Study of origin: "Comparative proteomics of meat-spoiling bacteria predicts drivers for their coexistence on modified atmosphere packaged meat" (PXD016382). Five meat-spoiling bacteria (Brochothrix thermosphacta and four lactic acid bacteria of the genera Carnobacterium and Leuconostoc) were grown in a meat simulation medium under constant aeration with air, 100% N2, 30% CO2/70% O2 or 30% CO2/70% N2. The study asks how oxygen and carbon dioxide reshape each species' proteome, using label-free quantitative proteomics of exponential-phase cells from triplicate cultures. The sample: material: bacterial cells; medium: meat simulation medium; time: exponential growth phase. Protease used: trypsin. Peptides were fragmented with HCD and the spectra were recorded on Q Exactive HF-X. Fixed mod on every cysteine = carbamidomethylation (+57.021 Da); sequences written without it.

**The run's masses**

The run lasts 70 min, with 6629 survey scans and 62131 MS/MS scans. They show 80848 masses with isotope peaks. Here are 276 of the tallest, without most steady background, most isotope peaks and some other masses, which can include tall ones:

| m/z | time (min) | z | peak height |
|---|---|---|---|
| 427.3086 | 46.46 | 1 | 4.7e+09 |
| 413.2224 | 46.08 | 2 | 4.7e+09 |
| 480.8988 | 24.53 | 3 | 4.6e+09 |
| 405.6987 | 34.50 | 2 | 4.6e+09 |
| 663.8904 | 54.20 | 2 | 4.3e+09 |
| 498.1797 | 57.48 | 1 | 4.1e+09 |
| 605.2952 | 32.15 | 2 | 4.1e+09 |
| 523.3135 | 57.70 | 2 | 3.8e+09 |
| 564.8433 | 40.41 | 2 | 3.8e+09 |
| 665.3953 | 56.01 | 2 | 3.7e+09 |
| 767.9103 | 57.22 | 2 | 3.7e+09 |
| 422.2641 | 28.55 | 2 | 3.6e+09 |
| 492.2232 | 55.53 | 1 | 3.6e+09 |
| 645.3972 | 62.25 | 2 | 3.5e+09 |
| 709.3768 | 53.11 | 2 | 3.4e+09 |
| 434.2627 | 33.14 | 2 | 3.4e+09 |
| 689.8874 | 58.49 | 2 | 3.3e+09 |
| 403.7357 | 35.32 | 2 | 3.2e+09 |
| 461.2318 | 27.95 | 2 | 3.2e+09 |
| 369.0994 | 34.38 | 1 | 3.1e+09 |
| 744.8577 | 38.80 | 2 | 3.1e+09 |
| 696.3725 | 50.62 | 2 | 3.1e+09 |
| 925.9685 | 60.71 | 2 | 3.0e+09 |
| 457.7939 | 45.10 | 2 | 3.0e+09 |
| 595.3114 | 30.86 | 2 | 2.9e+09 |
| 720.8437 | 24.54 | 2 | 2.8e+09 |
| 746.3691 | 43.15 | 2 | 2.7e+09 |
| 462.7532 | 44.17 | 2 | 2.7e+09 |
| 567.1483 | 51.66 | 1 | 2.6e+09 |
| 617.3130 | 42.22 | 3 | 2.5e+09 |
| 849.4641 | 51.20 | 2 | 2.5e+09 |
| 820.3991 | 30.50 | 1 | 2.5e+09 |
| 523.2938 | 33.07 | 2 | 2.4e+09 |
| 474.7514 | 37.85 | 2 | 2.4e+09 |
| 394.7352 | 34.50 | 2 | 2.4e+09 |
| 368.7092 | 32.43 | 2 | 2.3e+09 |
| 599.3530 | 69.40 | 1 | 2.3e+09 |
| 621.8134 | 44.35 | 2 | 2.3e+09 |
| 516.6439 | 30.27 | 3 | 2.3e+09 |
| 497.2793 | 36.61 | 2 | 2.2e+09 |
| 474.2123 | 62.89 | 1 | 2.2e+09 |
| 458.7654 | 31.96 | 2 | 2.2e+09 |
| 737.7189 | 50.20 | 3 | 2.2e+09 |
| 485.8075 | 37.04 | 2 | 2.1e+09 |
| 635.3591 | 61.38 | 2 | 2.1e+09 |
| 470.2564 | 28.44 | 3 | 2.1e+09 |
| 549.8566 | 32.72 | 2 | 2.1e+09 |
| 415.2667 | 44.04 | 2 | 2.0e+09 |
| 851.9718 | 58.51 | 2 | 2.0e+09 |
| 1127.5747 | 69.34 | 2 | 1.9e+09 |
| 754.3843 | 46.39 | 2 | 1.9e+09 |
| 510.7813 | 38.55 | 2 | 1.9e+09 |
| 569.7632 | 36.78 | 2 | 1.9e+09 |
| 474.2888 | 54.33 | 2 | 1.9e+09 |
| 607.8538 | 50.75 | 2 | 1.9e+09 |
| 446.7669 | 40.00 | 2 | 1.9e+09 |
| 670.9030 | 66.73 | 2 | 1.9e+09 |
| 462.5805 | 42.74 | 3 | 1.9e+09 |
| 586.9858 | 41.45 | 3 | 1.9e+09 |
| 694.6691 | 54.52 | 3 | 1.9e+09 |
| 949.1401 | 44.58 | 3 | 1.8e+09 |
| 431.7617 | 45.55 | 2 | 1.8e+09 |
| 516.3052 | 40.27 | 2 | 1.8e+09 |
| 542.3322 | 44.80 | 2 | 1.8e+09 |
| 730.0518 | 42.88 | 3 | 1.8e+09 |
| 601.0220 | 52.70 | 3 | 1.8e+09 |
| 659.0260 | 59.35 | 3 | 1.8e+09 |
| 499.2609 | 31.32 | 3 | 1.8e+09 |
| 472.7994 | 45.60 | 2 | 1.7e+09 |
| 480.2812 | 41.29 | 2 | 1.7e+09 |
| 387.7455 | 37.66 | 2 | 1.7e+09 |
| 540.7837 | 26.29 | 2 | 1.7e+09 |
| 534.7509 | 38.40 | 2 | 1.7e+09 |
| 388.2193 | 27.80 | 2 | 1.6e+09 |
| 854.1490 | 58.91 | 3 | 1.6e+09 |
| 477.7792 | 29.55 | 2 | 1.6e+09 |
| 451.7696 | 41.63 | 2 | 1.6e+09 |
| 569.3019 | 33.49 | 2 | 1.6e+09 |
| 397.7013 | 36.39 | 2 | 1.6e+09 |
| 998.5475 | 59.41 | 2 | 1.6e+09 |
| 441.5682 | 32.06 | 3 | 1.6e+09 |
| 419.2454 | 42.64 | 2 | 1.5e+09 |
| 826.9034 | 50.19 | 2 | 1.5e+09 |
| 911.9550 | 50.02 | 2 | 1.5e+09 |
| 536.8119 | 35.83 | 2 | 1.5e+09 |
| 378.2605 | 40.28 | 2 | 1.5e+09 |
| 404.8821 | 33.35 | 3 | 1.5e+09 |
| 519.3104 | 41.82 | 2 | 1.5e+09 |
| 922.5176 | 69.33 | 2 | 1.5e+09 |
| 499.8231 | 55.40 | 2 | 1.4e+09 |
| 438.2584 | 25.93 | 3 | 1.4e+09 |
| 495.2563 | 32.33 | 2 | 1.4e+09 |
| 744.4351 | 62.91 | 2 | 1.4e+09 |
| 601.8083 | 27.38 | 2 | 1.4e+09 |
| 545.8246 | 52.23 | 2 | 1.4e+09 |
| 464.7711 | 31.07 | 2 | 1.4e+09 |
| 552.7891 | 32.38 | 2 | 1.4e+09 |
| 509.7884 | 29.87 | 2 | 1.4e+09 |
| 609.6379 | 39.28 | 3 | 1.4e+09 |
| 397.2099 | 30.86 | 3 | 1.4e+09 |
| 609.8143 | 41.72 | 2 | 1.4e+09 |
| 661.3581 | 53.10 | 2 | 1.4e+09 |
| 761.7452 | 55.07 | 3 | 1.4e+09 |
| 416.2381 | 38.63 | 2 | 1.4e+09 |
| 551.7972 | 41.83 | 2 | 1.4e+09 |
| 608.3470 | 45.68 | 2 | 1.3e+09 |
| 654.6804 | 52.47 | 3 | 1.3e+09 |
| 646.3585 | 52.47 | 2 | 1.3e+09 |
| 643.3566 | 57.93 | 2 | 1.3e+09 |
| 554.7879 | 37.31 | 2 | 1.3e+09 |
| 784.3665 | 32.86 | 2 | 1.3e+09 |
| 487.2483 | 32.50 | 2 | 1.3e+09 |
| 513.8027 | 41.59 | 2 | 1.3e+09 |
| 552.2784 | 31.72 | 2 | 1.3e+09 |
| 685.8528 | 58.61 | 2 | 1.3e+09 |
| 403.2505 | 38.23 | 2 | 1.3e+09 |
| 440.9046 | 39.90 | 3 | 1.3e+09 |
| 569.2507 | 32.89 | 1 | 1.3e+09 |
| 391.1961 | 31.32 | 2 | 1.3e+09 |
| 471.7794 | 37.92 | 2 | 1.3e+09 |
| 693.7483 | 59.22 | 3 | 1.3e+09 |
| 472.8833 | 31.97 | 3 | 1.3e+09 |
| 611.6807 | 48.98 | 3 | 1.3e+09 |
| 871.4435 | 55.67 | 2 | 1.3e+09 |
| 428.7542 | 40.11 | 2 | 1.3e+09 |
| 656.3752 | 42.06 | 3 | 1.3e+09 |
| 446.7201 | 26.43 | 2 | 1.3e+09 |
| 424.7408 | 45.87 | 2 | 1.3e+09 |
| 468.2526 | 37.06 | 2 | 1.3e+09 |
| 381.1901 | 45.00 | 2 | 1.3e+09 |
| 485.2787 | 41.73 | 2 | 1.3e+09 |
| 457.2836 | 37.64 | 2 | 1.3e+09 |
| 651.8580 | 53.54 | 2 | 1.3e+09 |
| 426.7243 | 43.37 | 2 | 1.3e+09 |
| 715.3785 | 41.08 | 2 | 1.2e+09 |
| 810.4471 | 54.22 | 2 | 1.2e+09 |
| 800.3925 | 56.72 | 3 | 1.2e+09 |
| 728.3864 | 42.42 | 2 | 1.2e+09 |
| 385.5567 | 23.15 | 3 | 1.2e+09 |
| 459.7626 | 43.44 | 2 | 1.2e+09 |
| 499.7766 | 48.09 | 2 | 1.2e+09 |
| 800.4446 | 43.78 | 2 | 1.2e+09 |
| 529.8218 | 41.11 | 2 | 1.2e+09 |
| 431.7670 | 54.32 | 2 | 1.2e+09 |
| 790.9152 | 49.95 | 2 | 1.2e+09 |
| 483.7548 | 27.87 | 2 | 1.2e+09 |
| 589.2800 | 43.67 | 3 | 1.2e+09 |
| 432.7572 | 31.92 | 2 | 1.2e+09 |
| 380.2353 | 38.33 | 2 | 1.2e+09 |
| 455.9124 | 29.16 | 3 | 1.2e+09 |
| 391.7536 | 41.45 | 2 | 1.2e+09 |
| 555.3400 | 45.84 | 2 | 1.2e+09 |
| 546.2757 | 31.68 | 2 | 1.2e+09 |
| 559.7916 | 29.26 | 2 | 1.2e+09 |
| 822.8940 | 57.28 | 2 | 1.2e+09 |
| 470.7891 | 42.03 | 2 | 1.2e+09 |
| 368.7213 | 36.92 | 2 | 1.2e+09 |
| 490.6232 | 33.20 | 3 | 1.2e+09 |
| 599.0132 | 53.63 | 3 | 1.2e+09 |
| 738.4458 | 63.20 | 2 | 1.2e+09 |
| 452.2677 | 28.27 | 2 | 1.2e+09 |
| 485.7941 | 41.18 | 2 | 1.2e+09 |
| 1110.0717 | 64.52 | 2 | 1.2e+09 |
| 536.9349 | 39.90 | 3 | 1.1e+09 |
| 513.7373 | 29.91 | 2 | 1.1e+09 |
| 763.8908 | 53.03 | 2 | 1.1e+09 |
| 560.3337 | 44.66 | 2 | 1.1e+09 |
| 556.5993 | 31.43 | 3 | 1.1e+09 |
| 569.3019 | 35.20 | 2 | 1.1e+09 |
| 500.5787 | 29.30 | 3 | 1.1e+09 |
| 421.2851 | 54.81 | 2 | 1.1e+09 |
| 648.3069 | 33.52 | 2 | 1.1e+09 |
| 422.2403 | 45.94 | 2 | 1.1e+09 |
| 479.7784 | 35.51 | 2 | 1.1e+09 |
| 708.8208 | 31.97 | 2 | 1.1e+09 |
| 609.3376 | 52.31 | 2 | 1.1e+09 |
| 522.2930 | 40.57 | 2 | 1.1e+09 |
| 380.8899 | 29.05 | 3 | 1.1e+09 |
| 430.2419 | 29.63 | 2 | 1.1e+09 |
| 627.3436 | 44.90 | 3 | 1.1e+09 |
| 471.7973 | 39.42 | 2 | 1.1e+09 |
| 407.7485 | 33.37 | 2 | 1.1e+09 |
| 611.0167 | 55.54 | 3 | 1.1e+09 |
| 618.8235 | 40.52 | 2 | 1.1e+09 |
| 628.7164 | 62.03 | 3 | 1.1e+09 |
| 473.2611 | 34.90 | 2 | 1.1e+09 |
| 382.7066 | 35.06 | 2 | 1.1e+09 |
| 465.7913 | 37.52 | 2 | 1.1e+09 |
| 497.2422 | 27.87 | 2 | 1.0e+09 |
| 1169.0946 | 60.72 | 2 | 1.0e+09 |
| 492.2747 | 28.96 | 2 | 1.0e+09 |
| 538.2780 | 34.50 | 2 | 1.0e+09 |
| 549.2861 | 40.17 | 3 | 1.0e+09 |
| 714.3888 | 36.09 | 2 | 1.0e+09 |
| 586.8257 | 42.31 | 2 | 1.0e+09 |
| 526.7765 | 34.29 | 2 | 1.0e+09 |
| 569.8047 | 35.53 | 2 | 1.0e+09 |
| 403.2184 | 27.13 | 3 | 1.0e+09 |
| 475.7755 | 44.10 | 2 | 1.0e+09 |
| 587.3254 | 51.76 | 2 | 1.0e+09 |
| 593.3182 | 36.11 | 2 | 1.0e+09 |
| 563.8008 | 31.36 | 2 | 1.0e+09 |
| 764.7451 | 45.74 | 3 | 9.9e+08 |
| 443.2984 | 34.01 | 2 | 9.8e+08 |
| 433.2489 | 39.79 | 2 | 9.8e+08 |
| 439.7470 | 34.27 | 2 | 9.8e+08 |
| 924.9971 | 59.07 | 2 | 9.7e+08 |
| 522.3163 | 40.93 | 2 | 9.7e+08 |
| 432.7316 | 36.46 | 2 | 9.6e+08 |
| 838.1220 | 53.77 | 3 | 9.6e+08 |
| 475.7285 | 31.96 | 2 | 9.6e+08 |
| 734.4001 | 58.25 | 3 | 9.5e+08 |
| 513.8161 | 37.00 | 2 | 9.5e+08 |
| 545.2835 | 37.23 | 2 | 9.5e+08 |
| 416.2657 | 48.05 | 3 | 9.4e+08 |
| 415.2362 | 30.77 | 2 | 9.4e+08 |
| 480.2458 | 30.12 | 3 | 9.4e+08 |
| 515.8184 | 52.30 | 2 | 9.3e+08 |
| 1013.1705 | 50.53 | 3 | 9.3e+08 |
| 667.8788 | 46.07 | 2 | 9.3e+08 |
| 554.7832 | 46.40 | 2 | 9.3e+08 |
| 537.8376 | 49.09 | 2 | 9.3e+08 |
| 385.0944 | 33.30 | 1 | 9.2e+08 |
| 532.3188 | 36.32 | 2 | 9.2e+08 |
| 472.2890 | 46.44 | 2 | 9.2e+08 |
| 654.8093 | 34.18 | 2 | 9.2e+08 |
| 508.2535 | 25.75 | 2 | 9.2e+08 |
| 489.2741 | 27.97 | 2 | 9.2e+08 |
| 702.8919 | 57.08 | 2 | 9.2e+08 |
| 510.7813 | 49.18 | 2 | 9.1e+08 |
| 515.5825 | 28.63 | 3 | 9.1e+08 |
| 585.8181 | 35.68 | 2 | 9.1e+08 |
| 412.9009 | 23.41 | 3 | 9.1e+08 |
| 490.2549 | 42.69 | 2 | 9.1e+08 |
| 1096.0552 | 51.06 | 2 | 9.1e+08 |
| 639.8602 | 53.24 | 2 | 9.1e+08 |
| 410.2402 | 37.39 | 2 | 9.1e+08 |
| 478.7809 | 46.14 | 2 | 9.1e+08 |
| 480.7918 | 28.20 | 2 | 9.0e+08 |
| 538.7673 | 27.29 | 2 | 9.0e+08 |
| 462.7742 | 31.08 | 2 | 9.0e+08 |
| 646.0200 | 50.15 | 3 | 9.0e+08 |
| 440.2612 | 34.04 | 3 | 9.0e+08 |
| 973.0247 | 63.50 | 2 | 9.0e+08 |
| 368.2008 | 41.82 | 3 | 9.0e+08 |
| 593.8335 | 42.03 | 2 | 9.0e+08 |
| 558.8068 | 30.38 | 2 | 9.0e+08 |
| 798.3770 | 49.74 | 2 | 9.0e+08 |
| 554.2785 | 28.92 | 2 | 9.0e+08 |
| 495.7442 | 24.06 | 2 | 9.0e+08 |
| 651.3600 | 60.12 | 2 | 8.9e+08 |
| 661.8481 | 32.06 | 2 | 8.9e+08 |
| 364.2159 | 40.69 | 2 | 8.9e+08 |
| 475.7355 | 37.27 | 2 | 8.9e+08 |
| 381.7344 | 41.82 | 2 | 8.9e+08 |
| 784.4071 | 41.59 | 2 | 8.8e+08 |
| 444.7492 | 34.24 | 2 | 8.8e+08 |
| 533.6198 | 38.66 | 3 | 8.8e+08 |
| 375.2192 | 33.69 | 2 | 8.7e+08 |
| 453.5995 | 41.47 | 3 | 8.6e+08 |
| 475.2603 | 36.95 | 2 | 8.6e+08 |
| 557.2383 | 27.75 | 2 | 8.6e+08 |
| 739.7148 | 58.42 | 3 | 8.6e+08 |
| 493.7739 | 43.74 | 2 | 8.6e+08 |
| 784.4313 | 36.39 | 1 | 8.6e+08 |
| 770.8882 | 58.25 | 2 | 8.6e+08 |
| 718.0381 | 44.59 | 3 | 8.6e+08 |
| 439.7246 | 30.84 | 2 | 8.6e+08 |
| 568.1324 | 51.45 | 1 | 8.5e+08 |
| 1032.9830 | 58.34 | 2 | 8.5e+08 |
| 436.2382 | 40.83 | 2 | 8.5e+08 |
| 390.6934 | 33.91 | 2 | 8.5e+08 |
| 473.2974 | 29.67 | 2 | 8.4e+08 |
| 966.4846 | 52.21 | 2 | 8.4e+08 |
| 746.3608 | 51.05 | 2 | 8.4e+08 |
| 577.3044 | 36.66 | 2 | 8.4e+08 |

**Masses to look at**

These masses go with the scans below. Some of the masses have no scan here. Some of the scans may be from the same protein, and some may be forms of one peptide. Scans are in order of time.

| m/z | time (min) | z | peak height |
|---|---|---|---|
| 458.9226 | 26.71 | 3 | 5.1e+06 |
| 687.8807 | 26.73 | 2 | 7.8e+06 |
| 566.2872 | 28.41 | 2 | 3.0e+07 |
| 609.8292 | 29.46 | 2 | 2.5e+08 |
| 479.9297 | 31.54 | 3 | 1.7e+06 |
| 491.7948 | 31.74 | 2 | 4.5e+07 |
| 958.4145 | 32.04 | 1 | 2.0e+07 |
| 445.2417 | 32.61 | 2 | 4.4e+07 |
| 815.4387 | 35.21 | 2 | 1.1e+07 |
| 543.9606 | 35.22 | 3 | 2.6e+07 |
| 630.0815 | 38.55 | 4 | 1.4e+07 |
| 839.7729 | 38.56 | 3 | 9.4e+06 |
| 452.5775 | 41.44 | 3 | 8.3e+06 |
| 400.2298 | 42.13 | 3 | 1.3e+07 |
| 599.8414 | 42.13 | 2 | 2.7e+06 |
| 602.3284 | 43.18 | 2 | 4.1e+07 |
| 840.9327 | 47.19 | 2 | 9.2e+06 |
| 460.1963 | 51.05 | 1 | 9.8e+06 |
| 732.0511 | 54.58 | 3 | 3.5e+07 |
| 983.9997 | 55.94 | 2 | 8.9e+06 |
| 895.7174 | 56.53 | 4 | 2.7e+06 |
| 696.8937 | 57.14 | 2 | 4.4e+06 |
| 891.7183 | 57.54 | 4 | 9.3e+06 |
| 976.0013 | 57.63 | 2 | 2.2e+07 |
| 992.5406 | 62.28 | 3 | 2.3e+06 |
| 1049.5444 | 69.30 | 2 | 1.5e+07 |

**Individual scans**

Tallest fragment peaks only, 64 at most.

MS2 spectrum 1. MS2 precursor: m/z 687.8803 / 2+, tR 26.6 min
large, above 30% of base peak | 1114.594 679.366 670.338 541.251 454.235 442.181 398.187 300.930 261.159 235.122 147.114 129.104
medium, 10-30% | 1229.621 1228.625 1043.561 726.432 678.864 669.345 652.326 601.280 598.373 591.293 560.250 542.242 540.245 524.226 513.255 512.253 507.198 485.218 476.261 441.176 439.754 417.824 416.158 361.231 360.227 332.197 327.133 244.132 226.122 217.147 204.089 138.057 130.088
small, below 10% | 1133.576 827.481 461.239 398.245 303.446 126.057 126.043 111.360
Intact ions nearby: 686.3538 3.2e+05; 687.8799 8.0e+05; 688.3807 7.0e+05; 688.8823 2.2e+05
Labelled peaks: 147.114 -> y1; 261.159 -> y2; 332.197 -> y3; 461.239 -> y4; 598.373 -> b5; 726.432 -> b6; 827.481 -> b7; 1043.561 -> b9; 1114.594 -> b10; 1228.625 -> b11; 129.104 -> y1-H2O; 130.088 -> y1-NH3; 244.132 -> y2-NH3; 678.864 -> parent-H2O²⁺; 679.366 -> parent-NH3²⁺; 1229.621 -> b11 iso1
Peptide call: RLQSLQTSEANK
Match confidence: 0.99
Source protein: 3D domain-containing protein (RAK27_02780, A0AAW9JVB1)

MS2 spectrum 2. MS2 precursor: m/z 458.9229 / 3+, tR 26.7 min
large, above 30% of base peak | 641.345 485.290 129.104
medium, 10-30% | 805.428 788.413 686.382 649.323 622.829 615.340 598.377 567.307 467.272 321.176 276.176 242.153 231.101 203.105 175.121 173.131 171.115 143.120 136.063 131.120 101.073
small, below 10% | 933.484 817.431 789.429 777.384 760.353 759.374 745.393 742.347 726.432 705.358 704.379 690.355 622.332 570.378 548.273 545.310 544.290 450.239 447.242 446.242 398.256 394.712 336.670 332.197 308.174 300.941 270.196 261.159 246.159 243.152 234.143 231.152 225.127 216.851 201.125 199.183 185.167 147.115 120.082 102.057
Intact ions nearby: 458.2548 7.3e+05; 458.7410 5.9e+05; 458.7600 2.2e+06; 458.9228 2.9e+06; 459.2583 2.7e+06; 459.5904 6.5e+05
The same neutral mass as scan 1, at another charge and at about the same time. Shared peaks include that scan's b5, b6, y1, y2 and y3.
Labelled peaks: 147.115 -> y1; 261.159 -> y2; 332.197 -> y3; 548.273 -> y5; 649.323 -> y6; 777.384 -> y7; 270.196 -> b2; 398.256 -> b3; 485.290 -> b4; 598.377 -> b5; 726.432 -> b6; 129.104 -> y1-H2O; 759.374 -> y7-H2O; 760.353 -> y7-NH3; 234.143 -> b4-H2O²⁺; 570.378 -> a5; 101.073 -> imm(Q); 102.057 -> imm(E)
Peptide call: RLQSLQTSEANK
Match confidence: 0.99
Source protein: 3D domain-containing protein (RAK27_02780, A0AAW9JVB1)

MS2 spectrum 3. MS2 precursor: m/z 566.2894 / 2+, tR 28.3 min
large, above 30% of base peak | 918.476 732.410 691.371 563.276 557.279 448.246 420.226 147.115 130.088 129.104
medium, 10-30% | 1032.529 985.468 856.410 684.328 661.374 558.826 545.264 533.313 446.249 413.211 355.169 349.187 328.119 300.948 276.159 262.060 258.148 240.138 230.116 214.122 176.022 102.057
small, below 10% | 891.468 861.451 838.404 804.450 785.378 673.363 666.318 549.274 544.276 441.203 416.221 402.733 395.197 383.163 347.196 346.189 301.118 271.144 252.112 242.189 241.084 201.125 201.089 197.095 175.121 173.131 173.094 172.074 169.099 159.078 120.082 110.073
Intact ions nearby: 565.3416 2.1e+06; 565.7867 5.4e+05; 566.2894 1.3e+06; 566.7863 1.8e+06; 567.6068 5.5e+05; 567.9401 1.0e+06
Labelled peaks: 147.115 -> y1; 276.159 -> y2; 347.196 -> y3; 448.246 -> y4; 563.276 -> y5; 691.371 -> y6; 346.189 -> y6²⁺; 804.450 -> y7; 402.733 -> y7²⁺; 446.249 -> y8²⁺; 241.084 -> b2; 328.119 -> b3; 441.203 -> b4; 684.328 -> b6; 785.378 -> b7; 856.410 -> b8; 985.468 -> b9; 129.104 -> y1-H2O; 130.088 -> y1-NH3; 258.148 -> y2-H2O; 545.264 -> y5-H2O; 673.363 -> y6-H2O; 666.318 -> b6-H2O; 838.404 -> b8-H2O; 413.211 -> a4; 557.279 -> parent-H2O²⁺; 173.094 -> TA internal; 173.131 -> SL-CO internal; 201.089 -> AE internal; 201.125 -> SL internal; 242.189 -> LK internal; 416.221 -> KDTA internal; 102.057 -> imm(E)
Peptide call: [-17.0265]-QESLKDTAEK
Match confidence: 0.99
Source protein: 3D domain-containing protein (RAK27_02780, A0AAW9JVB1)

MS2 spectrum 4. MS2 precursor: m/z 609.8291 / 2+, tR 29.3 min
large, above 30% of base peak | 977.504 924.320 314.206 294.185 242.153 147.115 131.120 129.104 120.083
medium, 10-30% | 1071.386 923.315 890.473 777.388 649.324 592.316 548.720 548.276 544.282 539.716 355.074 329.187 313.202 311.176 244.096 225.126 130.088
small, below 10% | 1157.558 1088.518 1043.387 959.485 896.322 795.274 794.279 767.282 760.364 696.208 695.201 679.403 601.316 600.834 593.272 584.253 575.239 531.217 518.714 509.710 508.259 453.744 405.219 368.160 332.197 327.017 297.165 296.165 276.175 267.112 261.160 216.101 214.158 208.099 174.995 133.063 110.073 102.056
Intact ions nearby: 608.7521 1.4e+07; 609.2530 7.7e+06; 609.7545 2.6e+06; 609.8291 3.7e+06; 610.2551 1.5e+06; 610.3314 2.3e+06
Against scan 1, this peptide measures about 156.10 Da lighter. Recurring here: that scan's y1, y2 and y3.
Labelled peaks: 147.115 -> y1; 261.160 -> y2; 332.197 -> y3; 548.276 -> y5; 649.324 -> y6; 777.388 -> y7; 890.473 -> y8; 977.504 -> y9; 242.153 -> b2; 329.187 -> b3; 129.104 -> y1-H2O; 130.088 -> y1-NH3; 760.364 -> y7-NH3; 959.485 -> y9-H2O; 544.282 -> y10-H2O²⁺; 225.126 -> b2-NH3; 311.176 -> b3-H2O; 214.158 -> a2; 601.316 -> parent-NH3²⁺; 216.101 -> QS internal; 102.056 -> imm(E)
Peptide call: LQSLQTSEANK
Match confidence: 0.99
Source protein: 3D domain-containing protein (RAK27_02780, A0AAW9JVB1)

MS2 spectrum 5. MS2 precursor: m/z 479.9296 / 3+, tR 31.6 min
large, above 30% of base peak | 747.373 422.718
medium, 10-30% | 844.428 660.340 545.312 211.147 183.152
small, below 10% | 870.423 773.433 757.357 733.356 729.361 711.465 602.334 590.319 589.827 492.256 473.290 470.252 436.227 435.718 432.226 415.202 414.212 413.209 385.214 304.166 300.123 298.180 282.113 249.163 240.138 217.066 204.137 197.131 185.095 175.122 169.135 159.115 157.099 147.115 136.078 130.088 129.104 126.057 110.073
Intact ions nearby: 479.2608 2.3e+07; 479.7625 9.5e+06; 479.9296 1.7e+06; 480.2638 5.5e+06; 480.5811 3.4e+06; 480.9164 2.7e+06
Labelled peaks: 175.122 -> y1; 733.356 -> y6; 870.423 -> y7; 435.718 -> y7²⁺; 492.256 -> y8²⁺; 590.319 -> y10²⁺; 240.138 -> b2-H2O; 110.073 -> imm(H)
Peptide call: KEPVLHDDLTNR isolated at M+1
Match confidence: 0.90
Source protein: Response regulator transcription factor (RAK27_16570, A0AAW9JY79)

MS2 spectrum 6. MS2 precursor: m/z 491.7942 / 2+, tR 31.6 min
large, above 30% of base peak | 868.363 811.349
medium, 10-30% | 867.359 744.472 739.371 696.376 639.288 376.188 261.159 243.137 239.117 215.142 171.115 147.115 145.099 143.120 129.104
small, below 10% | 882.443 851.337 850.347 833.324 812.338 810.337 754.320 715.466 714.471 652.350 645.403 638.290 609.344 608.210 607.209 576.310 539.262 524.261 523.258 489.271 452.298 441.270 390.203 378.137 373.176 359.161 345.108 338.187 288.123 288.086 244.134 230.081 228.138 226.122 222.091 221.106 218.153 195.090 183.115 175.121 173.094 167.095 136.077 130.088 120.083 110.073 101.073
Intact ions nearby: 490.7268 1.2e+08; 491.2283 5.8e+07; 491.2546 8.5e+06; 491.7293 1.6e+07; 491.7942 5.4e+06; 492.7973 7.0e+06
Labelled peaks: 147.115 -> y1; 218.153 -> y2; 645.403 -> y6; 744.472 -> y7; 441.270 -> y8²⁺; 239.117 -> b2; 338.187 -> b3; 539.262 -> b5; 652.350 -> b6; 129.104 -> y1-H2O; 130.088 -> y1-NH3; 221.106 -> b2-H2O; 110.073 -> imm(H)
Peptide call: THVSNILAK
Match confidence: 0.90
Source protein: Response regulator transcription factor (RAK27_16570, A0AAW9JY79)
Probable co-eluting peptide: LGGDDFDNK/2 at m/z 490.73, with 171.115 -> b2; 228.138 -> b3; 261.159 -> y2; 376.188 -> y3; 523.258 -> y4; 638.290 -> y5; 810.337 -> y7; 867.359 -> y8

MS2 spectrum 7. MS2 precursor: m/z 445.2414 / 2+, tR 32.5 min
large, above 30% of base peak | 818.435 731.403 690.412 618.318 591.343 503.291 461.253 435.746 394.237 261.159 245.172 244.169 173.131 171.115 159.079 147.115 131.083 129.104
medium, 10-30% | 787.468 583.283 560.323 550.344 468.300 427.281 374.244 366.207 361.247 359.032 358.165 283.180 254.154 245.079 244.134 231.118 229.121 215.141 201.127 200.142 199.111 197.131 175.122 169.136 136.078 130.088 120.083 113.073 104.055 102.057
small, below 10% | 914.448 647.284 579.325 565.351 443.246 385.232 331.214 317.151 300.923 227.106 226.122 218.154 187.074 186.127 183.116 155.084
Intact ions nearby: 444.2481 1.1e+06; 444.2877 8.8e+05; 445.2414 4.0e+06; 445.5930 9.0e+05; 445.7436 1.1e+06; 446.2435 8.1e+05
Labelled peaks: 147.115 -> y1; 261.159 -> y2; 374.244 -> y3; 503.291 -> y4; 618.318 -> y5; 731.403 -> y6; 366.207 -> y6²⁺; 818.435 -> y7; 159.079 -> b2; 129.104 -> y1-H2O; 130.088 -> y1-NH3; 244.134 -> y2-NH3; 254.154 -> b3-H2O; 131.083 -> a2; 244.169 -> a3; 358.165 -> LDE internal; 102.057 -> imm(E)
Peptide call: ASLDEINK
Match confidence: 0.99
Source protein: 3D domain-containing protein (RAK27_02780, A0AAW9JVB1)

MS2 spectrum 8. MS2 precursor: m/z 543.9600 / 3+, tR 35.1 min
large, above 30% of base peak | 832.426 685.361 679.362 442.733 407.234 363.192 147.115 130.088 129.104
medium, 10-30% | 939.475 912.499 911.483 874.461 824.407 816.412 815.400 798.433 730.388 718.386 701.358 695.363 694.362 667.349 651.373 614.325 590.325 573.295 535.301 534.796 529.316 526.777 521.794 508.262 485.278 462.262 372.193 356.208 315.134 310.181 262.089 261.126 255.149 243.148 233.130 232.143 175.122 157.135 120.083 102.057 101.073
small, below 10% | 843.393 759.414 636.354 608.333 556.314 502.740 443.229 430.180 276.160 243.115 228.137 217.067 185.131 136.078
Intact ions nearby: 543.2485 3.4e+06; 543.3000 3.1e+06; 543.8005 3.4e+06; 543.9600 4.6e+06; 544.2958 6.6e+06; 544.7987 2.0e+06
Labelled peaks: 147.115 -> y1; 276.160 -> y2; 363.192 -> y3; 462.262 -> y4; 590.325 -> y5; 718.386 -> y6; 832.426 -> y7; 573.295 -> y10²⁺; 694.362 -> y12²⁺; 243.148 -> b2; 372.193 -> b3; 485.278 -> b4; 614.325 -> b5; 685.361 -> b6; 912.499 -> b8; 129.104 -> y1-H2O; 130.088 -> y1-NH3; 701.358 -> y6-NH3; 815.400 -> y7-NH3; 667.349 -> b6-H2O; 443.229 -> QQVS internal; 101.073 -> imm(Q); 102.057 -> imm(E)
Peptide call: NKEIEALNQQVSEK
Match confidence: 0.99
Source protein: 3D domain-containing protein (RAK27_02780, A0AAW9JVB1)

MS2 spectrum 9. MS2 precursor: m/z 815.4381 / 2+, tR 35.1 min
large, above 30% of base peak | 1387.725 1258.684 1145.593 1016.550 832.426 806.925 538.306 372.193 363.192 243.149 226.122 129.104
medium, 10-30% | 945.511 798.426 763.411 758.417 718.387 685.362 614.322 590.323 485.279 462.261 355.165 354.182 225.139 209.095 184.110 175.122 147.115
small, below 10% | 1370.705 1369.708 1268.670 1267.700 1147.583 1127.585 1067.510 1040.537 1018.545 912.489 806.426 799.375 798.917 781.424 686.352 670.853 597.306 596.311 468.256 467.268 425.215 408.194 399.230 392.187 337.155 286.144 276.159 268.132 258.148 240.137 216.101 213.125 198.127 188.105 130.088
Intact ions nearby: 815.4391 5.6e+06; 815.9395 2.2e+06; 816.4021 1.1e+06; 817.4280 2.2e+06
Same neutral mass as scan 8, at another charge and at about the same time. Recurring here: scan 8's b8, y1, y2, y3, y4, y5, y6 and y7.
Labelled peaks: 147.115 -> y1; 276.159 -> y2; 363.192 -> y3; 462.261 -> y4; 590.323 -> y5; 718.387 -> y6; 832.426 -> y7; 945.511 -> y8; 1016.550 -> y9; 1145.593 -> y10; 1258.684 -> y11; 1387.725 -> y12; 758.417 -> y13²⁺; 243.149 -> b2; 372.193 -> b3; 485.279 -> b4; 614.322 -> b5; 685.362 -> b6; 912.489 -> b8; 129.104 -> y1-H2O; 130.088 -> y1-NH3; 258.148 -> y2-H2O; 1127.585 -> y10-H2O; 1369.708 -> y12-H2O; 1370.705 -> y12-NH3; 225.139 -> b2-H2O; 226.122 -> b2-NH3; 354.182 -> b3-H2O; 355.165 -> b3-NH3; 467.268 -> b4-H2O; 468.256 -> b4-NH3; 596.311 -> b5-H2O; 781.424 -> b7-NH3; 806.426 -> parent-H2O²⁺; 806.925 -> parent-NH3²⁺
Peptide call: NKEIEALNQQVSEK
Match confidence: 0.99
Source protein: 3D domain-containing protein (RAK27_02780, A0AAW9JVB1)

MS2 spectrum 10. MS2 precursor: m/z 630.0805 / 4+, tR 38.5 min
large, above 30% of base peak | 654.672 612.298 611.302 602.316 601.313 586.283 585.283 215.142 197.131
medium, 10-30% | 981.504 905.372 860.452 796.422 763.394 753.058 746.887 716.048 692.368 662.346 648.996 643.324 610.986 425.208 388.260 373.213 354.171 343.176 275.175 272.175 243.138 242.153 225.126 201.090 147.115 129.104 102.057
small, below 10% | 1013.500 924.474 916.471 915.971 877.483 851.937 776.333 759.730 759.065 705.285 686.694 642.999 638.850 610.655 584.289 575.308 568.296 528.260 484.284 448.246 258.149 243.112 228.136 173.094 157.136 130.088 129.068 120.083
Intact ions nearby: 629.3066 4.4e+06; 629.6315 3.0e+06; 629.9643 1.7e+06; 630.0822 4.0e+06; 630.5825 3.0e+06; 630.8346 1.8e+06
Labelled peaks: 147.115 -> y1; 448.246 -> y4; 638.850 -> y11²⁺; 746.887 -> y13²⁺; 796.422 -> y14²⁺; 860.452 -> y15²⁺; 924.474 -> y16²⁺; 981.504 -> y17²⁺; 654.672 -> y17³⁺; 692.368 -> y18³⁺; 716.048 -> y19³⁺; 759.065 -> y20³⁺; 243.138 -> b2; 129.104 -> y1-H2O; 130.088 -> y1-NH3; 258.149 -> y2-H2O; 851.937 -> y15-NH3²⁺; 915.971 -> y16-NH3²⁺; 225.126 -> b2-H2O; 354.171 -> b3-H2O; 425.208 -> b4-H2O; 102.057 -> a1; 215.142 -> a2; 916.471 -> y16-NH3²⁺ iso1
Peptide call: EIEALNQQVSEKQESLKDTAEK
Match confidence: 0.99
Source protein: 3D domain-containing protein (RAK27_02780, A0AAW9JVB1)

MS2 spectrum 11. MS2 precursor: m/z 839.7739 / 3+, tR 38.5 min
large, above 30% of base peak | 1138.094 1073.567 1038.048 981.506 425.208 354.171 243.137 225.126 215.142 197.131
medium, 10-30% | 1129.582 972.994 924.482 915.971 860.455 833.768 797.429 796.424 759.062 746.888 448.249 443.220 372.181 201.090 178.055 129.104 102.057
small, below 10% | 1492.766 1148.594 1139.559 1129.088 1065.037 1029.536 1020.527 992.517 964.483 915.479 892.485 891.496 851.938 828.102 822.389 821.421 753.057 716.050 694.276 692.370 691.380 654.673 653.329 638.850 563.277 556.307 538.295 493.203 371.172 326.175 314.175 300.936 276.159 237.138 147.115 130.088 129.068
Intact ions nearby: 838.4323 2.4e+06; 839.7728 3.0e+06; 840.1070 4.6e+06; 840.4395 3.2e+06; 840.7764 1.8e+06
Same neutral mass as scan 10, in a different charge state and at about the same time. Recurring here: scan 10's y11²⁺, y13²⁺, y14²⁺, y15²⁺, y16²⁺, y17²⁺, y19³⁺ and y20³⁺.
Labelled peaks: 147.115 -> y1; 276.159 -> y2; 448.249 -> y4; 563.277 -> y5; 891.496 -> y8; 1020.527 -> y9; 1148.594 -> y10; 638.850 -> y11²⁺; 1492.766 -> y13; 746.888 -> y13²⁺; 796.424 -> y14²⁺; 860.455 -> y15²⁺; 924.482 -> y16²⁺; 981.506 -> y17²⁺; 1038.048 -> y18²⁺; 1073.567 -> y19²⁺; 716.050 -> y19³⁺; 1138.094 -> y20²⁺; 759.062 -> y20³⁺; 243.137 -> b2; 372.181 -> b3; 443.220 -> b4; 556.307 -> b5; 129.104 -> y1-H2O; 130.088 -> y1-NH3; 851.938 -> y15-NH3²⁺; 915.479 -> y16-H2O²⁺; 915.971 -> y16-NH3²⁺; 972.994 -> y17-NH3²⁺; 1029.536 -> y18-NH3²⁺; 1129.088 -> y20-H2O²⁺; 1129.582 -> y20-NH3²⁺; 225.126 -> b2-H2O; 354.171 -> b3-H2O; 425.208 -> b4-H2O; 538.295 -> b5-H2O; 653.329 -> b6-NH3; 102.057 -> a1; 215.142 -> a2; 833.768 -> parent-H2O³⁺; 201.090 -> EA internal; 314.175 -> IEA internal; 371.172 -> NQQ internal
Peptide call: EIEALNQQVSEKQESLKDTAEK
Match confidence: 0.99
Source protein: 3D domain-containing protein (RAK27_02780, A0AAW9JVB1)

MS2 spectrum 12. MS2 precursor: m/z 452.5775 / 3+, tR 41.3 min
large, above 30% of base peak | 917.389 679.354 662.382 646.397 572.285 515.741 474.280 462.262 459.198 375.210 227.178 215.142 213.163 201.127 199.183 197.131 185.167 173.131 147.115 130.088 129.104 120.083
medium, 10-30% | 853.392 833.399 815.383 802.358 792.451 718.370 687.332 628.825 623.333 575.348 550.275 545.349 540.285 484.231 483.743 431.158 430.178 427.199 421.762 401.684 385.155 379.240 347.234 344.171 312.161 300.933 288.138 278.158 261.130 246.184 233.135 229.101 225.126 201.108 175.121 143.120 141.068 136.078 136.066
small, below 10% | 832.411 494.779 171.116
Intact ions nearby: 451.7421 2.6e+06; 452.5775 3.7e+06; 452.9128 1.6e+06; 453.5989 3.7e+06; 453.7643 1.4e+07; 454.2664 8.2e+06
Labelled peaks: 175.121 -> y1; 550.275 -> y4; 687.332 -> y5; 344.171 -> y5²⁺; 802.358 -> y6; 401.684 -> y6²⁺; 917.389 -> y7; 459.198 -> y7²⁺; 515.741 -> y8²⁺; 572.285 -> y9²⁺; 628.825 -> y10²⁺; 213.163 -> b2; 623.333 -> y5-CH4SO; 853.392 -> y7-CH4SO; 427.199 -> y7-CH4SO²⁺; 483.743 -> y8-CH4SO²⁺; 540.285 -> y9-CH4SO²⁺; 185.167 -> a2
Peptide call: VLLIDDHEM[+15.9949]VR
Match confidence: 0.99
Source protein: Response regulator transcription factor (RAK27_16570, A0AAW9JY79)

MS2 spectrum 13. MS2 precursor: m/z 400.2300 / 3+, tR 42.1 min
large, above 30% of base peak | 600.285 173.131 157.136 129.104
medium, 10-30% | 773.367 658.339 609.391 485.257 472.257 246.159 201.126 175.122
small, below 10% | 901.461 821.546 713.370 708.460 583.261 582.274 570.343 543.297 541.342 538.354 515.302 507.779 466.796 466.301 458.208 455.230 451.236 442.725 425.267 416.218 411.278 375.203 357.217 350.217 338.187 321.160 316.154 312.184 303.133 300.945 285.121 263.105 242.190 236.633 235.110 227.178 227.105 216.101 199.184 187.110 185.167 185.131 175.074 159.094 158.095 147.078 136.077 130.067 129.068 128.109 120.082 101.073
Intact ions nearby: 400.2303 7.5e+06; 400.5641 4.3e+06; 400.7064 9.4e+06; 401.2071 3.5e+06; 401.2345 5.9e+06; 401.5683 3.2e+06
Labelled peaks: 175.122 -> y1; 246.159 -> y2; 375.203 -> y3; 472.257 -> y4; 236.633 -> y4²⁺; 658.339 -> y5; 773.367 -> y6; 901.461 -> y7; 451.236 -> y7²⁺; 507.779 -> y8²⁺; 185.131 -> b2; 541.342 -> b5; 158.095 -> y1-NH3; 455.230 -> y4-NH3; 321.160 -> y5-NH3²⁺; 442.725 -> y7-NH3²⁺; 157.136 -> a2; 357.217 -> LKD internal; 543.297 -> LKDW internal; 159.094 -> imm(W)
Peptide call: AILKDWPEAR
Match confidence: 0.99
Source protein: Response regulator transcription factor (RAK27_16570, A0AAW9JY79)

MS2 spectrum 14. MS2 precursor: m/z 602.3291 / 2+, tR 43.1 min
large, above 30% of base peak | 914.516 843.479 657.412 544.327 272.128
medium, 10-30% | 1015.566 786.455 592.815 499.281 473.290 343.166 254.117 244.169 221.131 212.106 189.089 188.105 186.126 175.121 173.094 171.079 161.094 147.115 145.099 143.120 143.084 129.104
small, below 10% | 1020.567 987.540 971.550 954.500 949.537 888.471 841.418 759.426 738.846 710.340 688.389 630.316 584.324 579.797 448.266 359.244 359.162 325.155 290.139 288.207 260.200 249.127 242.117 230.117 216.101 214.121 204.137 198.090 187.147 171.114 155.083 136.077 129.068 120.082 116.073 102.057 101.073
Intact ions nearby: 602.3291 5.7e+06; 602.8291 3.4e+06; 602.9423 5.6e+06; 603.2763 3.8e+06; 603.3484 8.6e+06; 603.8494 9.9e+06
Labelled peaks: 175.121 -> y1; 288.207 -> y2; 359.244 -> y3; 473.290 -> y4; 544.327 -> y5; 657.412 -> y6; 786.455 -> y7; 843.479 -> y8; 914.516 -> y9; 1015.566 -> y10; 189.089 -> b2; 290.139 -> b3; 499.281 -> y10-H2O²⁺; 171.079 -> b2-H2O; 272.128 -> b3-H2O; 343.166 -> b4-H2O; 161.094 -> a2; 101.073 -> AG-CO internal; 129.068 -> AG internal; 145.099 -> TA-CO internal; 155.083 -> TA-H2O internal; 173.094 -> TA internal; 212.106 -> TAG-H2O internal; 230.117 -> TAG internal; 359.162 -> TAGE internal; 102.057 -> imm(E)
Peptide call: TSTAGEIANAIR
Match confidence: 0.99
Source protein: Response regulator transcription factor (RAK27_16570, A0AAW9JY79)

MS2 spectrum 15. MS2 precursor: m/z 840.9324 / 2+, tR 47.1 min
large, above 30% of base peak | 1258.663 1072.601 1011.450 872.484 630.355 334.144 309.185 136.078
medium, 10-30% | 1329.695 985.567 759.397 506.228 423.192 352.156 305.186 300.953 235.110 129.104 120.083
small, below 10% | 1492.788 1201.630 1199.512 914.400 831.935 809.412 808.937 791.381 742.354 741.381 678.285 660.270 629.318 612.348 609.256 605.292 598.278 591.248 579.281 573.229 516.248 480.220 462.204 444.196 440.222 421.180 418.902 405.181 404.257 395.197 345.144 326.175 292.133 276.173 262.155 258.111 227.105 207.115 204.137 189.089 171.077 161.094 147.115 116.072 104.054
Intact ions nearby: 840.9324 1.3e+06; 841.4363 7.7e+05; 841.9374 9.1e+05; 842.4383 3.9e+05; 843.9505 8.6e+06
Labelled peaks: 147.115 -> y1; 204.137 -> y2; 305.186 -> y3; 404.257 -> y4; 630.355 -> y6; 759.397 -> y7; 872.484 -> y8; 985.567 -> y9; 1072.601 -> y10; 1258.663 -> y12; 1329.695 -> y13; 1492.788 -> y14; 189.089 -> b2; 352.156 -> b3; 423.192 -> b4; 480.220 -> b5; 609.256 -> b6; 129.104 -> y1-H2O; 612.348 -> y6-H2O; 741.381 -> y7-H2O; 171.077 -> b2-H2O; 334.144 -> b3-H2O; 405.181 -> b4-H2O; 462.204 -> b5-H2O; 591.248 -> b6-H2O; 678.285 -> b7-H2O; 161.094 -> a2; 395.197 -> a4; 207.115 -> YA-CO internal; 227.105 -> EP internal; 235.110 -> YA internal; 258.111 -> AGE internal; 292.133 -> YAG internal; 326.175 -> PEV internal; 345.144 -> AGES internal; 421.180 -> YAGE internal; 136.078 -> imm(Y)
Peptide call: STYAGESILEPEVTGK
Match confidence: 0.99
Source protein: Response regulator transcription factor (RAK27_16570, A0AAW9JY79)
Probable co-eluting peptide: FKPNSGELGNGAFGMPGDYTSESR/3 at m/z 840.06, with 262.155 -> y2; 276.173 -> b2; 579.281 -> y5; 914.400 -> y8; 1011.450 -> y9; 1199.512 -> y11

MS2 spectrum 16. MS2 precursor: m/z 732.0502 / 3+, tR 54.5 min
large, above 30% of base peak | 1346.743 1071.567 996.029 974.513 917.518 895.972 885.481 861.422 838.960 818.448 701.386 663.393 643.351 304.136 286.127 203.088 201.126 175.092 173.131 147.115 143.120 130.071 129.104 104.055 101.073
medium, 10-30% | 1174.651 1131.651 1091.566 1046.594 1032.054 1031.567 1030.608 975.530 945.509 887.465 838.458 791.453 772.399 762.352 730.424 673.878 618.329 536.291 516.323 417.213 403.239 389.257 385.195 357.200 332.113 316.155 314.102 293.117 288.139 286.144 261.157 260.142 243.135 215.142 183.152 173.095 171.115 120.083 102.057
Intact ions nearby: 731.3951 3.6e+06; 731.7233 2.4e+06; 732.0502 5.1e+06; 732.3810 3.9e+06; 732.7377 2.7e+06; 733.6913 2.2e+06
Labelled peaks: 147.115 -> y1; 261.157 -> y2; 389.257 -> y3; 618.329 -> y5; 818.448 -> y7; 917.518 -> y8; 1030.608 -> y9; 1131.651 -> y10; 1346.743 -> y12; 673.878 -> y12²⁺; 730.424 -> y13²⁺; 838.458 -> y15²⁺; 895.972 -> y16²⁺; 945.509 -> y17²⁺; 996.029 -> y18²⁺; 203.088 -> b2; 304.136 -> b3; 129.104 -> y1-H2O; 357.200 -> y6-H2O²⁺; 887.465 -> y16-NH3²⁺; 286.127 -> b3-H2O; 385.195 -> b4-H2O; 175.092 -> a2; 173.095 -> AT internal; 173.131 -> TV-CO internal; 201.126 -> TV internal; 215.142 -> TL internal; 243.135 -> EI internal; 314.102 -> DSE-H2O internal; 316.155 -> TVD internal; 332.113 -> DSE internal; 101.073 -> imm(Q); 102.057 -> imm(E); 104.055 -> imm(M); 838.960 -> y15²⁺ iso1
Peptide call: MATVDSEISQTLVSLNDKNK isolated at M+1
Match confidence: 0.99
Source protein: 3D domain-containing protein (RAK27_02780, A0AAW9JVB1)

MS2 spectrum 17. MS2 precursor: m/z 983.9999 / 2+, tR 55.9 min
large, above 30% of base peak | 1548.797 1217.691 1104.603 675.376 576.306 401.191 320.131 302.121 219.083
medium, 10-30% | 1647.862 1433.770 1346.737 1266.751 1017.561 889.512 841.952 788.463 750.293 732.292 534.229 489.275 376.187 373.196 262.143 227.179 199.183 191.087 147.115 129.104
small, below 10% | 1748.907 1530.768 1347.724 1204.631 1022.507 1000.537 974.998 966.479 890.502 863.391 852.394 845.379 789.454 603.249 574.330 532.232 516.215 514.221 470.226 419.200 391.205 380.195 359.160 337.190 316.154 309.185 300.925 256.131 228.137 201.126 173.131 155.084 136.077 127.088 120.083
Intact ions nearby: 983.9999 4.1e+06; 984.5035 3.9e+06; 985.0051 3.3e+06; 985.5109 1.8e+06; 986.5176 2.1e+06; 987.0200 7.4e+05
Labelled peaks: 147.115 -> y1; 262.143 -> y2; 376.187 -> y3; 489.275 -> y4; 576.306 -> y5; 675.376 -> y6; 788.463 -> y7; 889.512 -> y8; 1017.561 -> y9; 1104.603 -> y10; 1217.691 -> y11; 1346.737 -> y12; 1433.770 -> y13; 1548.797 -> y14; 1647.862 -> y15; 1748.907 -> y16; 219.083 -> b2; 320.131 -> b3; 419.200 -> b4; 534.229 -> b5; 863.391 -> b8; 129.104 -> y1-H2O; 359.160 -> y3-NH3; 1000.537 -> y9-NH3; 155.084 -> b2-CH4SO; 256.131 -> b3-CH4SO; 302.121 -> b3-H2O; 401.191 -> b4-H2O; 516.215 -> b5-H2O; 603.249 -> b6-H2O; 732.292 -> b7-H2O; 845.379 -> b8-H2O; 191.087 -> a2; 391.205 -> a4; 974.998 -> parent-H2O²⁺; 173.131 -> TV-CO internal; 201.126 -> TV internal; 228.137 -> LN internal; 316.154 -> TVD internal
Peptide call: M[+15.9949]ATVDSEISQTLVSLNDK
Match confidence: 0.99
Source protein: 3D domain-containing protein (RAK27_02780, A0AAW9JVB1)

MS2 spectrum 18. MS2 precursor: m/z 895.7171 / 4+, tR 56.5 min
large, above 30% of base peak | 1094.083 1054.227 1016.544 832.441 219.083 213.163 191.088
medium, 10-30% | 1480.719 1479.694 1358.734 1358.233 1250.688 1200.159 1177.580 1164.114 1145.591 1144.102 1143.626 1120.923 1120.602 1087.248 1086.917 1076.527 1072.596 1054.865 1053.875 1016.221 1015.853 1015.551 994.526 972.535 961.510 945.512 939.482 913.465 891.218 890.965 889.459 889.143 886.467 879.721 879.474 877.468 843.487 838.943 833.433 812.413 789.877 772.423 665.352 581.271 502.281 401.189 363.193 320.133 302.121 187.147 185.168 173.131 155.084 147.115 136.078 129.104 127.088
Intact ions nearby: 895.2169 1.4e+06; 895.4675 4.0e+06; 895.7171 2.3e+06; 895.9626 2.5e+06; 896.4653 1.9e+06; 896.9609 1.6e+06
Labelled peaks: 147.115 -> y1; 363.193 -> y3; 945.512 -> y8; 1016.544 -> y9; 1145.591 -> y10; 879.474 -> y15²⁺; 1094.083 -> y19²⁺; 1143.626 -> y20²⁺; 1200.159 -> y21²⁺; 1250.688 -> y22²⁺; 1358.233 -> y24²⁺; 1015.551 -> y27³⁺; 1053.875 -> y28³⁺; 1086.917 -> y29³⁺; 1120.602 -> y30³⁺; 219.083 -> b2; 320.133 -> b3; 129.104 -> y1-H2O; 155.084 -> b2-CH4SO; 302.121 -> b3-H2O; 401.189 -> b4-H2O; 191.088 -> a2; 890.965 -> parent-NH3⁴⁺; 891.218 -> parent-NH3⁴⁺ iso1; 1087.248 -> y29³⁺ iso1; 1358.734 -> y24²⁺ iso1
Peptide call: M[+15.9949]ATVDSEISQTLVSLNDKNKEIEALNQQVSEK isolated at M+2
Match confidence: 0.90
Source protein: 3D domain-containing protein (RAK27_02780, A0AAW9JVB1)

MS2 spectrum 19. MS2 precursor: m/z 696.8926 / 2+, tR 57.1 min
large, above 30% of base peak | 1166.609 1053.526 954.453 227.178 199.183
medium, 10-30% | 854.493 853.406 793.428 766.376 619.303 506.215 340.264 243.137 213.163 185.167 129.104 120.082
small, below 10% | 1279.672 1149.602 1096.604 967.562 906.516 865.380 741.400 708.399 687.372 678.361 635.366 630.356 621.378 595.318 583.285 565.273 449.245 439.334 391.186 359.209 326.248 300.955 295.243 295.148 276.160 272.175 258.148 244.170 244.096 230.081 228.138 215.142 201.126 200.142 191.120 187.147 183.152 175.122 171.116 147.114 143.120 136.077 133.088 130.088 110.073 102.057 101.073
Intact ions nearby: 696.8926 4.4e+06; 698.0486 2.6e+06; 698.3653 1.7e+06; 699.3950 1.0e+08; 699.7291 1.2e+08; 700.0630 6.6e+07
Labelled peaks: 147.114 -> y1; 276.160 -> y2; 391.186 -> y3; 506.215 -> y4; 619.303 -> y5; 766.376 -> y6; 853.406 -> y7; 954.453 -> y8; 1053.526 -> y9; 1166.609 -> y10; 227.178 -> b2; 340.264 -> b3; 439.334 -> b4; 129.104 -> y1-H2O; 130.088 -> y1-NH3; 258.148 -> y2-H2O; 199.183 -> a2; 185.167 -> IV-CO internal; 201.126 -> VT internal; 213.163 -> IV internal; 326.248 -> IIV internal; 449.245 -> TSFI internal; 102.057 -> imm(E); 120.082 -> imm(F)
Peptide call: IIIVTSFIDDEK
Match confidence: 0.99
Source protein: Response regulator transcription factor (RAK27_16570, A0AAW9JY79)

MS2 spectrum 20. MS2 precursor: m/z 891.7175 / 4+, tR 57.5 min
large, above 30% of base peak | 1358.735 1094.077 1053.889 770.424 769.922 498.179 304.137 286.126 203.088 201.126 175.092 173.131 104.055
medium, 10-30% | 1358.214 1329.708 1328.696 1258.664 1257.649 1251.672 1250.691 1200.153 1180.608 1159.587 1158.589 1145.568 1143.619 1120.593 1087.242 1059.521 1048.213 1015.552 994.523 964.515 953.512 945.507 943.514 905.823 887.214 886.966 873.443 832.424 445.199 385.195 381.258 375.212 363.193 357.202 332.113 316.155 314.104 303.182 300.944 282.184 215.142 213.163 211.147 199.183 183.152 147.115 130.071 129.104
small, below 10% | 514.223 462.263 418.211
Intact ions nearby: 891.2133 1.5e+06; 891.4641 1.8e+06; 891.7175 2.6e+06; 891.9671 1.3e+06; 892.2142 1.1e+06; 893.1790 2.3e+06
Labelled peaks: 147.115 -> y1; 363.193 -> y3; 462.263 -> y4; 832.424 -> y7; 945.507 -> y8; 1258.664 -> y11; 1094.077 -> y19²⁺; 1143.619 -> y20²⁺; 1200.153 -> y21²⁺; 1250.691 -> y22²⁺; 1358.214 -> y24²⁺; 905.823 -> y24³⁺; 943.514 -> y25³⁺; 1015.552 -> y27³⁺; 1053.889 -> y28³⁺; 1120.593 -> y30³⁺; 203.088 -> b2; 304.137 -> b3; 129.104 -> y1-H2O; 130.071 -> y2-NH3²⁺; 286.126 -> b3-H2O; 385.195 -> b4-H2O; 175.092 -> a2; 886.966 -> parent-NH3⁴⁺; 173.131 -> TV-CO internal; 201.126 -> TV internal; 213.163 -> LV internal; 215.142 -> TL internal; 314.104 -> DSE-H2O internal; 316.155 -> TVD internal; 332.113 -> DSE internal; 445.199 -> DSEI internal; 104.055 -> imm(M); 887.214 -> parent-NH3⁴⁺ iso1
Peptide call: MATVDSEISQTLVSLNDKNKEIEALNQQVSEK isolated at M+2
Match confidence: 0.95
Source protein: 3D domain-containing protein (RAK27_02780, A0AAW9JVB1)

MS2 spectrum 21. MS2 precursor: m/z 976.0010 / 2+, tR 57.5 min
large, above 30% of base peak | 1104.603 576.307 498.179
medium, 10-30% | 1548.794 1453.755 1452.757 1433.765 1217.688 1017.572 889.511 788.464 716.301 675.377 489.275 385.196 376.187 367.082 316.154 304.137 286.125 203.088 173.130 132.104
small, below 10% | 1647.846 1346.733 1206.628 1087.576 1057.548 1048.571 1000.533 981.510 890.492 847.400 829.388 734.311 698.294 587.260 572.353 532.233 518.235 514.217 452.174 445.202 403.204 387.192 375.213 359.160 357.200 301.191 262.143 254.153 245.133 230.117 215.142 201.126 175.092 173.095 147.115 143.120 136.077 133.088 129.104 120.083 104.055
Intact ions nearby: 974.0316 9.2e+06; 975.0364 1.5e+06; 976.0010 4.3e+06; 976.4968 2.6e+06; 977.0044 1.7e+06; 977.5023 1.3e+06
Relative to scan 17, this peptide measures about 16.00 Da lighter. Recurring here: scan 17's y7, y8, y9, y10, y11, y12, y13 and y14. Shifted by that mass: scan 17's b2 to 203.088, b3 to 304.137, b4 to 403.204, b5 to 518.235, b8 to 847.400.
Labelled peaks: 147.115 -> y1; 262.143 -> y2; 376.187 -> y3; 489.275 -> y4; 576.307 -> y5; 675.377 -> y6; 788.464 -> y7; 889.511 -> y8; 1017.572 -> y9; 1104.603 -> y10; 1217.688 -> y11; 1346.733 -> y12; 1433.765 -> y13; 1548.794 -> y14; 203.088 -> b2; 304.137 -> b3; 403.204 -> b4; 518.235 -> b5; 734.311 -> b7; 847.400 -> b8; 129.104 -> y1-H2O; 359.160 -> y3-NH3; 1087.576 -> y10-NH3; 286.125 -> b3-H2O; 385.196 -> b4-H2O; 587.260 -> b6-H2O; 716.301 -> b7-H2O; 829.388 -> b8-H2O; 175.092 -> a2; 375.213 -> a4; 173.095 -> AT internal; 173.130 -> TV-CO internal; 201.126 -> TV internal; 215.142 -> TL internal; 230.117 -> QT internal; 316.154 -> TVD internal; 387.192 -> ATVD internal; 445.202 -> DSEI internal; 104.055 -> imm(M)
Peptide call: MATVDSEISQTLVSLNDK
Match confidence: 0.99
Source protein: 3D domain-containing protein (RAK27_02780, A0AAW9JVB1)

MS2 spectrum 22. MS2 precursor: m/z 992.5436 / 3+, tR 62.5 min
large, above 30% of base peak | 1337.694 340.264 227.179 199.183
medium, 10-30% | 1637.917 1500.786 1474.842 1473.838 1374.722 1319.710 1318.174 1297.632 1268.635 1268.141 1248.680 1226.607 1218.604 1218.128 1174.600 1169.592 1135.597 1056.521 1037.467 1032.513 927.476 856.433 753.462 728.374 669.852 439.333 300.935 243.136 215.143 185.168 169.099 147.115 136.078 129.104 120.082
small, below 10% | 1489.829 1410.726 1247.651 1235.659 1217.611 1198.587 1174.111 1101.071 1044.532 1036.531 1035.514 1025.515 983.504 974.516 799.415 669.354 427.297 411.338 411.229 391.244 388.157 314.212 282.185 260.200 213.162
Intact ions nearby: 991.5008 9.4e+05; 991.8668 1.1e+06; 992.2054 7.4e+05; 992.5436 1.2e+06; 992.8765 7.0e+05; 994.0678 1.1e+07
Labelled peaks: 147.115 -> y1; 260.200 -> y2; 391.244 -> y3; 728.374 -> y6; 799.415 -> y7; 856.433 -> y8; 927.476 -> y9; 1056.521 -> y10; 1169.592 -> y11; 1337.694 -> y13; 669.354 -> y13²⁺; 1174.111 -> y21²⁺; 1217.611 -> y22²⁺; 1268.141 -> y23²⁺; 227.179 -> b2; 340.264 -> b3; 439.333 -> b4; 1473.838 -> b13; 129.104 -> y1-H2O; 1035.514 -> y19-NH3²⁺; 199.183 -> a2; 411.338 -> a4; 169.099 -> PA internal; 185.168 -> IV-CO internal; 213.162 -> IV internal; 215.143 -> LE-CO internal; 243.136 -> LE internal; 282.185 -> PAL internal; 314.212 -> IVT internal; 411.229 -> PALE internal; 427.297 -> IIVT internal; 120.082 -> imm(F); 136.078 -> imm(Y); 669.852 -> y13²⁺ iso1; 1268.635 -> y23²⁺ iso1; 1474.842 -> b13 iso1
Peptide call: IIIVTSFIDDEKVYPALEAGASSYMLK isolated at M+2
Match confidence: 0.99
Source protein: Response regulator transcription factor (RAK27_16570, A0AAW9JY79)

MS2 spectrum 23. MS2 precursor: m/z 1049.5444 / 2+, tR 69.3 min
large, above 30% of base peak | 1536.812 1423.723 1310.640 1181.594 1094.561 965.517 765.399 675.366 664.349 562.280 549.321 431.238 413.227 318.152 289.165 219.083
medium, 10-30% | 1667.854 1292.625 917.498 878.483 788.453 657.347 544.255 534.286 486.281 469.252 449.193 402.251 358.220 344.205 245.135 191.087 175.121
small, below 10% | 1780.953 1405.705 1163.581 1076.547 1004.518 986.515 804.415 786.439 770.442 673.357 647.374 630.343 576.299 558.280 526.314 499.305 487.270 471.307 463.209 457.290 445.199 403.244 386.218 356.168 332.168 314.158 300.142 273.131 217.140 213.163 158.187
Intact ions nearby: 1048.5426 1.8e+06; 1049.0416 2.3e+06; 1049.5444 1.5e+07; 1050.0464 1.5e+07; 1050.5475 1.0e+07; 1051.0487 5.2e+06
Labelled peaks: 175.121 -> y1; 289.165 -> y2; 402.251 -> y3; 549.321 -> y4; 664.349 -> y5; 765.399 -> y6; 878.483 -> y7; 965.517 -> y8; 1094.561 -> y9; 1181.594 -> y10; 1310.640 -> y11; 1423.723 -> y12; 1536.812 -> y13; 1667.854 -> y14; 1780.953 -> y15; 219.083 -> b2; 318.152 -> b3; 431.238 -> b4; 562.280 -> b5; 675.366 -> b6; 788.453 -> b7; 917.498 -> b8; 1076.547 -> y9-H2O; 1163.581 -> y10-H2O; 1292.625 -> y11-H2O; 1405.705 -> y12-H2O; 300.142 -> b3-H2O; 413.227 -> b4-H2O; 770.442 -> b7-H2O; 986.515 -> b9-H2O; 191.087 -> a2; 403.244 -> a4; 534.286 -> a5; 647.374 -> a6; 213.163 -> VL internal; 217.140 -> LM-CO internal; 245.135 -> LM internal; 344.205 -> MVL internal; 358.220 -> LMI internal; 457.290 -> VLMI internal; 471.307 -> LMIL internal
Peptide call: SMVLMILESESLTDFLNR
Match confidence: 0.99
Source protein: 3D domain-containing protein (RAK27_02780, A0AAW9JVB1)

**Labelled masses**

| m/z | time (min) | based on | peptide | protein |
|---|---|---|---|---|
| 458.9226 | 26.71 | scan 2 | RLQSLQTSEANK | 3D domain-containing protein (A0AAW9JVB1) |
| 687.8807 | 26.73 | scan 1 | RLQSLQTSEANK | 3D domain-containing protein (A0AAW9JVB1) |
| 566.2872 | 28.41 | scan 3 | [-17.0265]-QESLKDTAEK | 3D domain-containing protein (A0AAW9JVB1) |
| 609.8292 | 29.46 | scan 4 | LQSLQTSEANK | 3D domain-containing protein (A0AAW9JVB1) |
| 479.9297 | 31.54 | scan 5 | KEPVLHDDLTNR isolated at M+1 | Response regulator transcription factor (A0AAW9JY79) |
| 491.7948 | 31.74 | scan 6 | THVSNILAK | Response regulator transcription factor (A0AAW9JY79) |
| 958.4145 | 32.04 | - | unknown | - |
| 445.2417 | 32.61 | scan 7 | ASLDEINK | 3D domain-containing protein (A0AAW9JVB1) |
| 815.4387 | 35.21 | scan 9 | NKEIEALNQQVSEK | 3D domain-containing protein (A0AAW9JVB1) |
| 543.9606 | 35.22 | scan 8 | NKEIEALNQQVSEK | 3D domain-containing protein (A0AAW9JVB1) |
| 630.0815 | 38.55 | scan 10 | EIEALNQQVSEKQESLKDTAEK | 3D domain-containing protein (A0AAW9JVB1) |
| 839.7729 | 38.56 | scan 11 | EIEALNQQVSEKQESLKDTAEK | 3D domain-containing protein (A0AAW9JVB1) |
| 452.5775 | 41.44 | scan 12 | VLLIDDHEM[+15.9949]VR | Response regulator transcription factor (A0AAW9JY79) |
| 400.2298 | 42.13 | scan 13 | AILKDWPEAR | Response regulator transcription factor (A0AAW9JY79) |
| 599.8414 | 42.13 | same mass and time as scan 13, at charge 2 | AILKDWPEAR | Response regulator transcription factor (A0AAW9JY79) |
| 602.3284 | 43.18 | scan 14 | TSTAGEIANAIR | Response regulator transcription factor (A0AAW9JY79) |
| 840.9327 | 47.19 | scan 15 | STYAGESILEPEVTGK | Response regulator transcription factor (A0AAW9JY79) |
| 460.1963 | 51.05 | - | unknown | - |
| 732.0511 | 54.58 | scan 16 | MATVDSEISQTLVSLNDKNK isolated at M+1 | 3D domain-containing protein (A0AAW9JVB1) |
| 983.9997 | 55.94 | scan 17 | M[+15.9949]ATVDSEISQTLVSLNDK | 3D domain-containing protein (A0AAW9JVB1) |
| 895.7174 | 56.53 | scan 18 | M[+15.9949]ATVDSEISQTLVSLNDKNKEIEALNQQVSEK isolated at M+2 | 3D domain-containing protein (A0AAW9JVB1) |
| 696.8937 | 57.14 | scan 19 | IIIVTSFIDDEK | Response regulator transcription factor (A0AAW9JY79) |
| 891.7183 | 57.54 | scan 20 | MATVDSEISQTLVSLNDKNKEIEALNQQVSEK isolated at M+2 | 3D domain-containing protein (A0AAW9JVB1) |
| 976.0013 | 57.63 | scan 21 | MATVDSEISQTLVSLNDK | 3D domain-containing protein (A0AAW9JVB1) |
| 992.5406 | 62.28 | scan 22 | IIIVTSFIDDEKVYPALEAGASSYMLK isolated at M+2 | Response regulator transcription factor (A0AAW9JY79) |
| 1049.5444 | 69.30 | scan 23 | SMVLMILESESLTDFLNR | 3D domain-containing protein (A0AAW9JVB1) |

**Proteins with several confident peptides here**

- Scans 1, 2, 3, 4, 7, 8, 9, 10, 11, 16, 17, 18, 20, 21 and 23: 10 peptides of 3D domain-containing protein (RAK27_02780, A0AAW9JVB1). These scans cover residues 27-34, 43-84 and 102-131 of its 364 residues.
- Scans 5, 6, 12, 13, 14, 15, 19 and 22: 8 peptides of Response regulator transcription factor (RAK27_16570, A0AAW9JY79). These scans cover residues 4-14, 68-132, 141-152 and 182-190 of its 210 residues.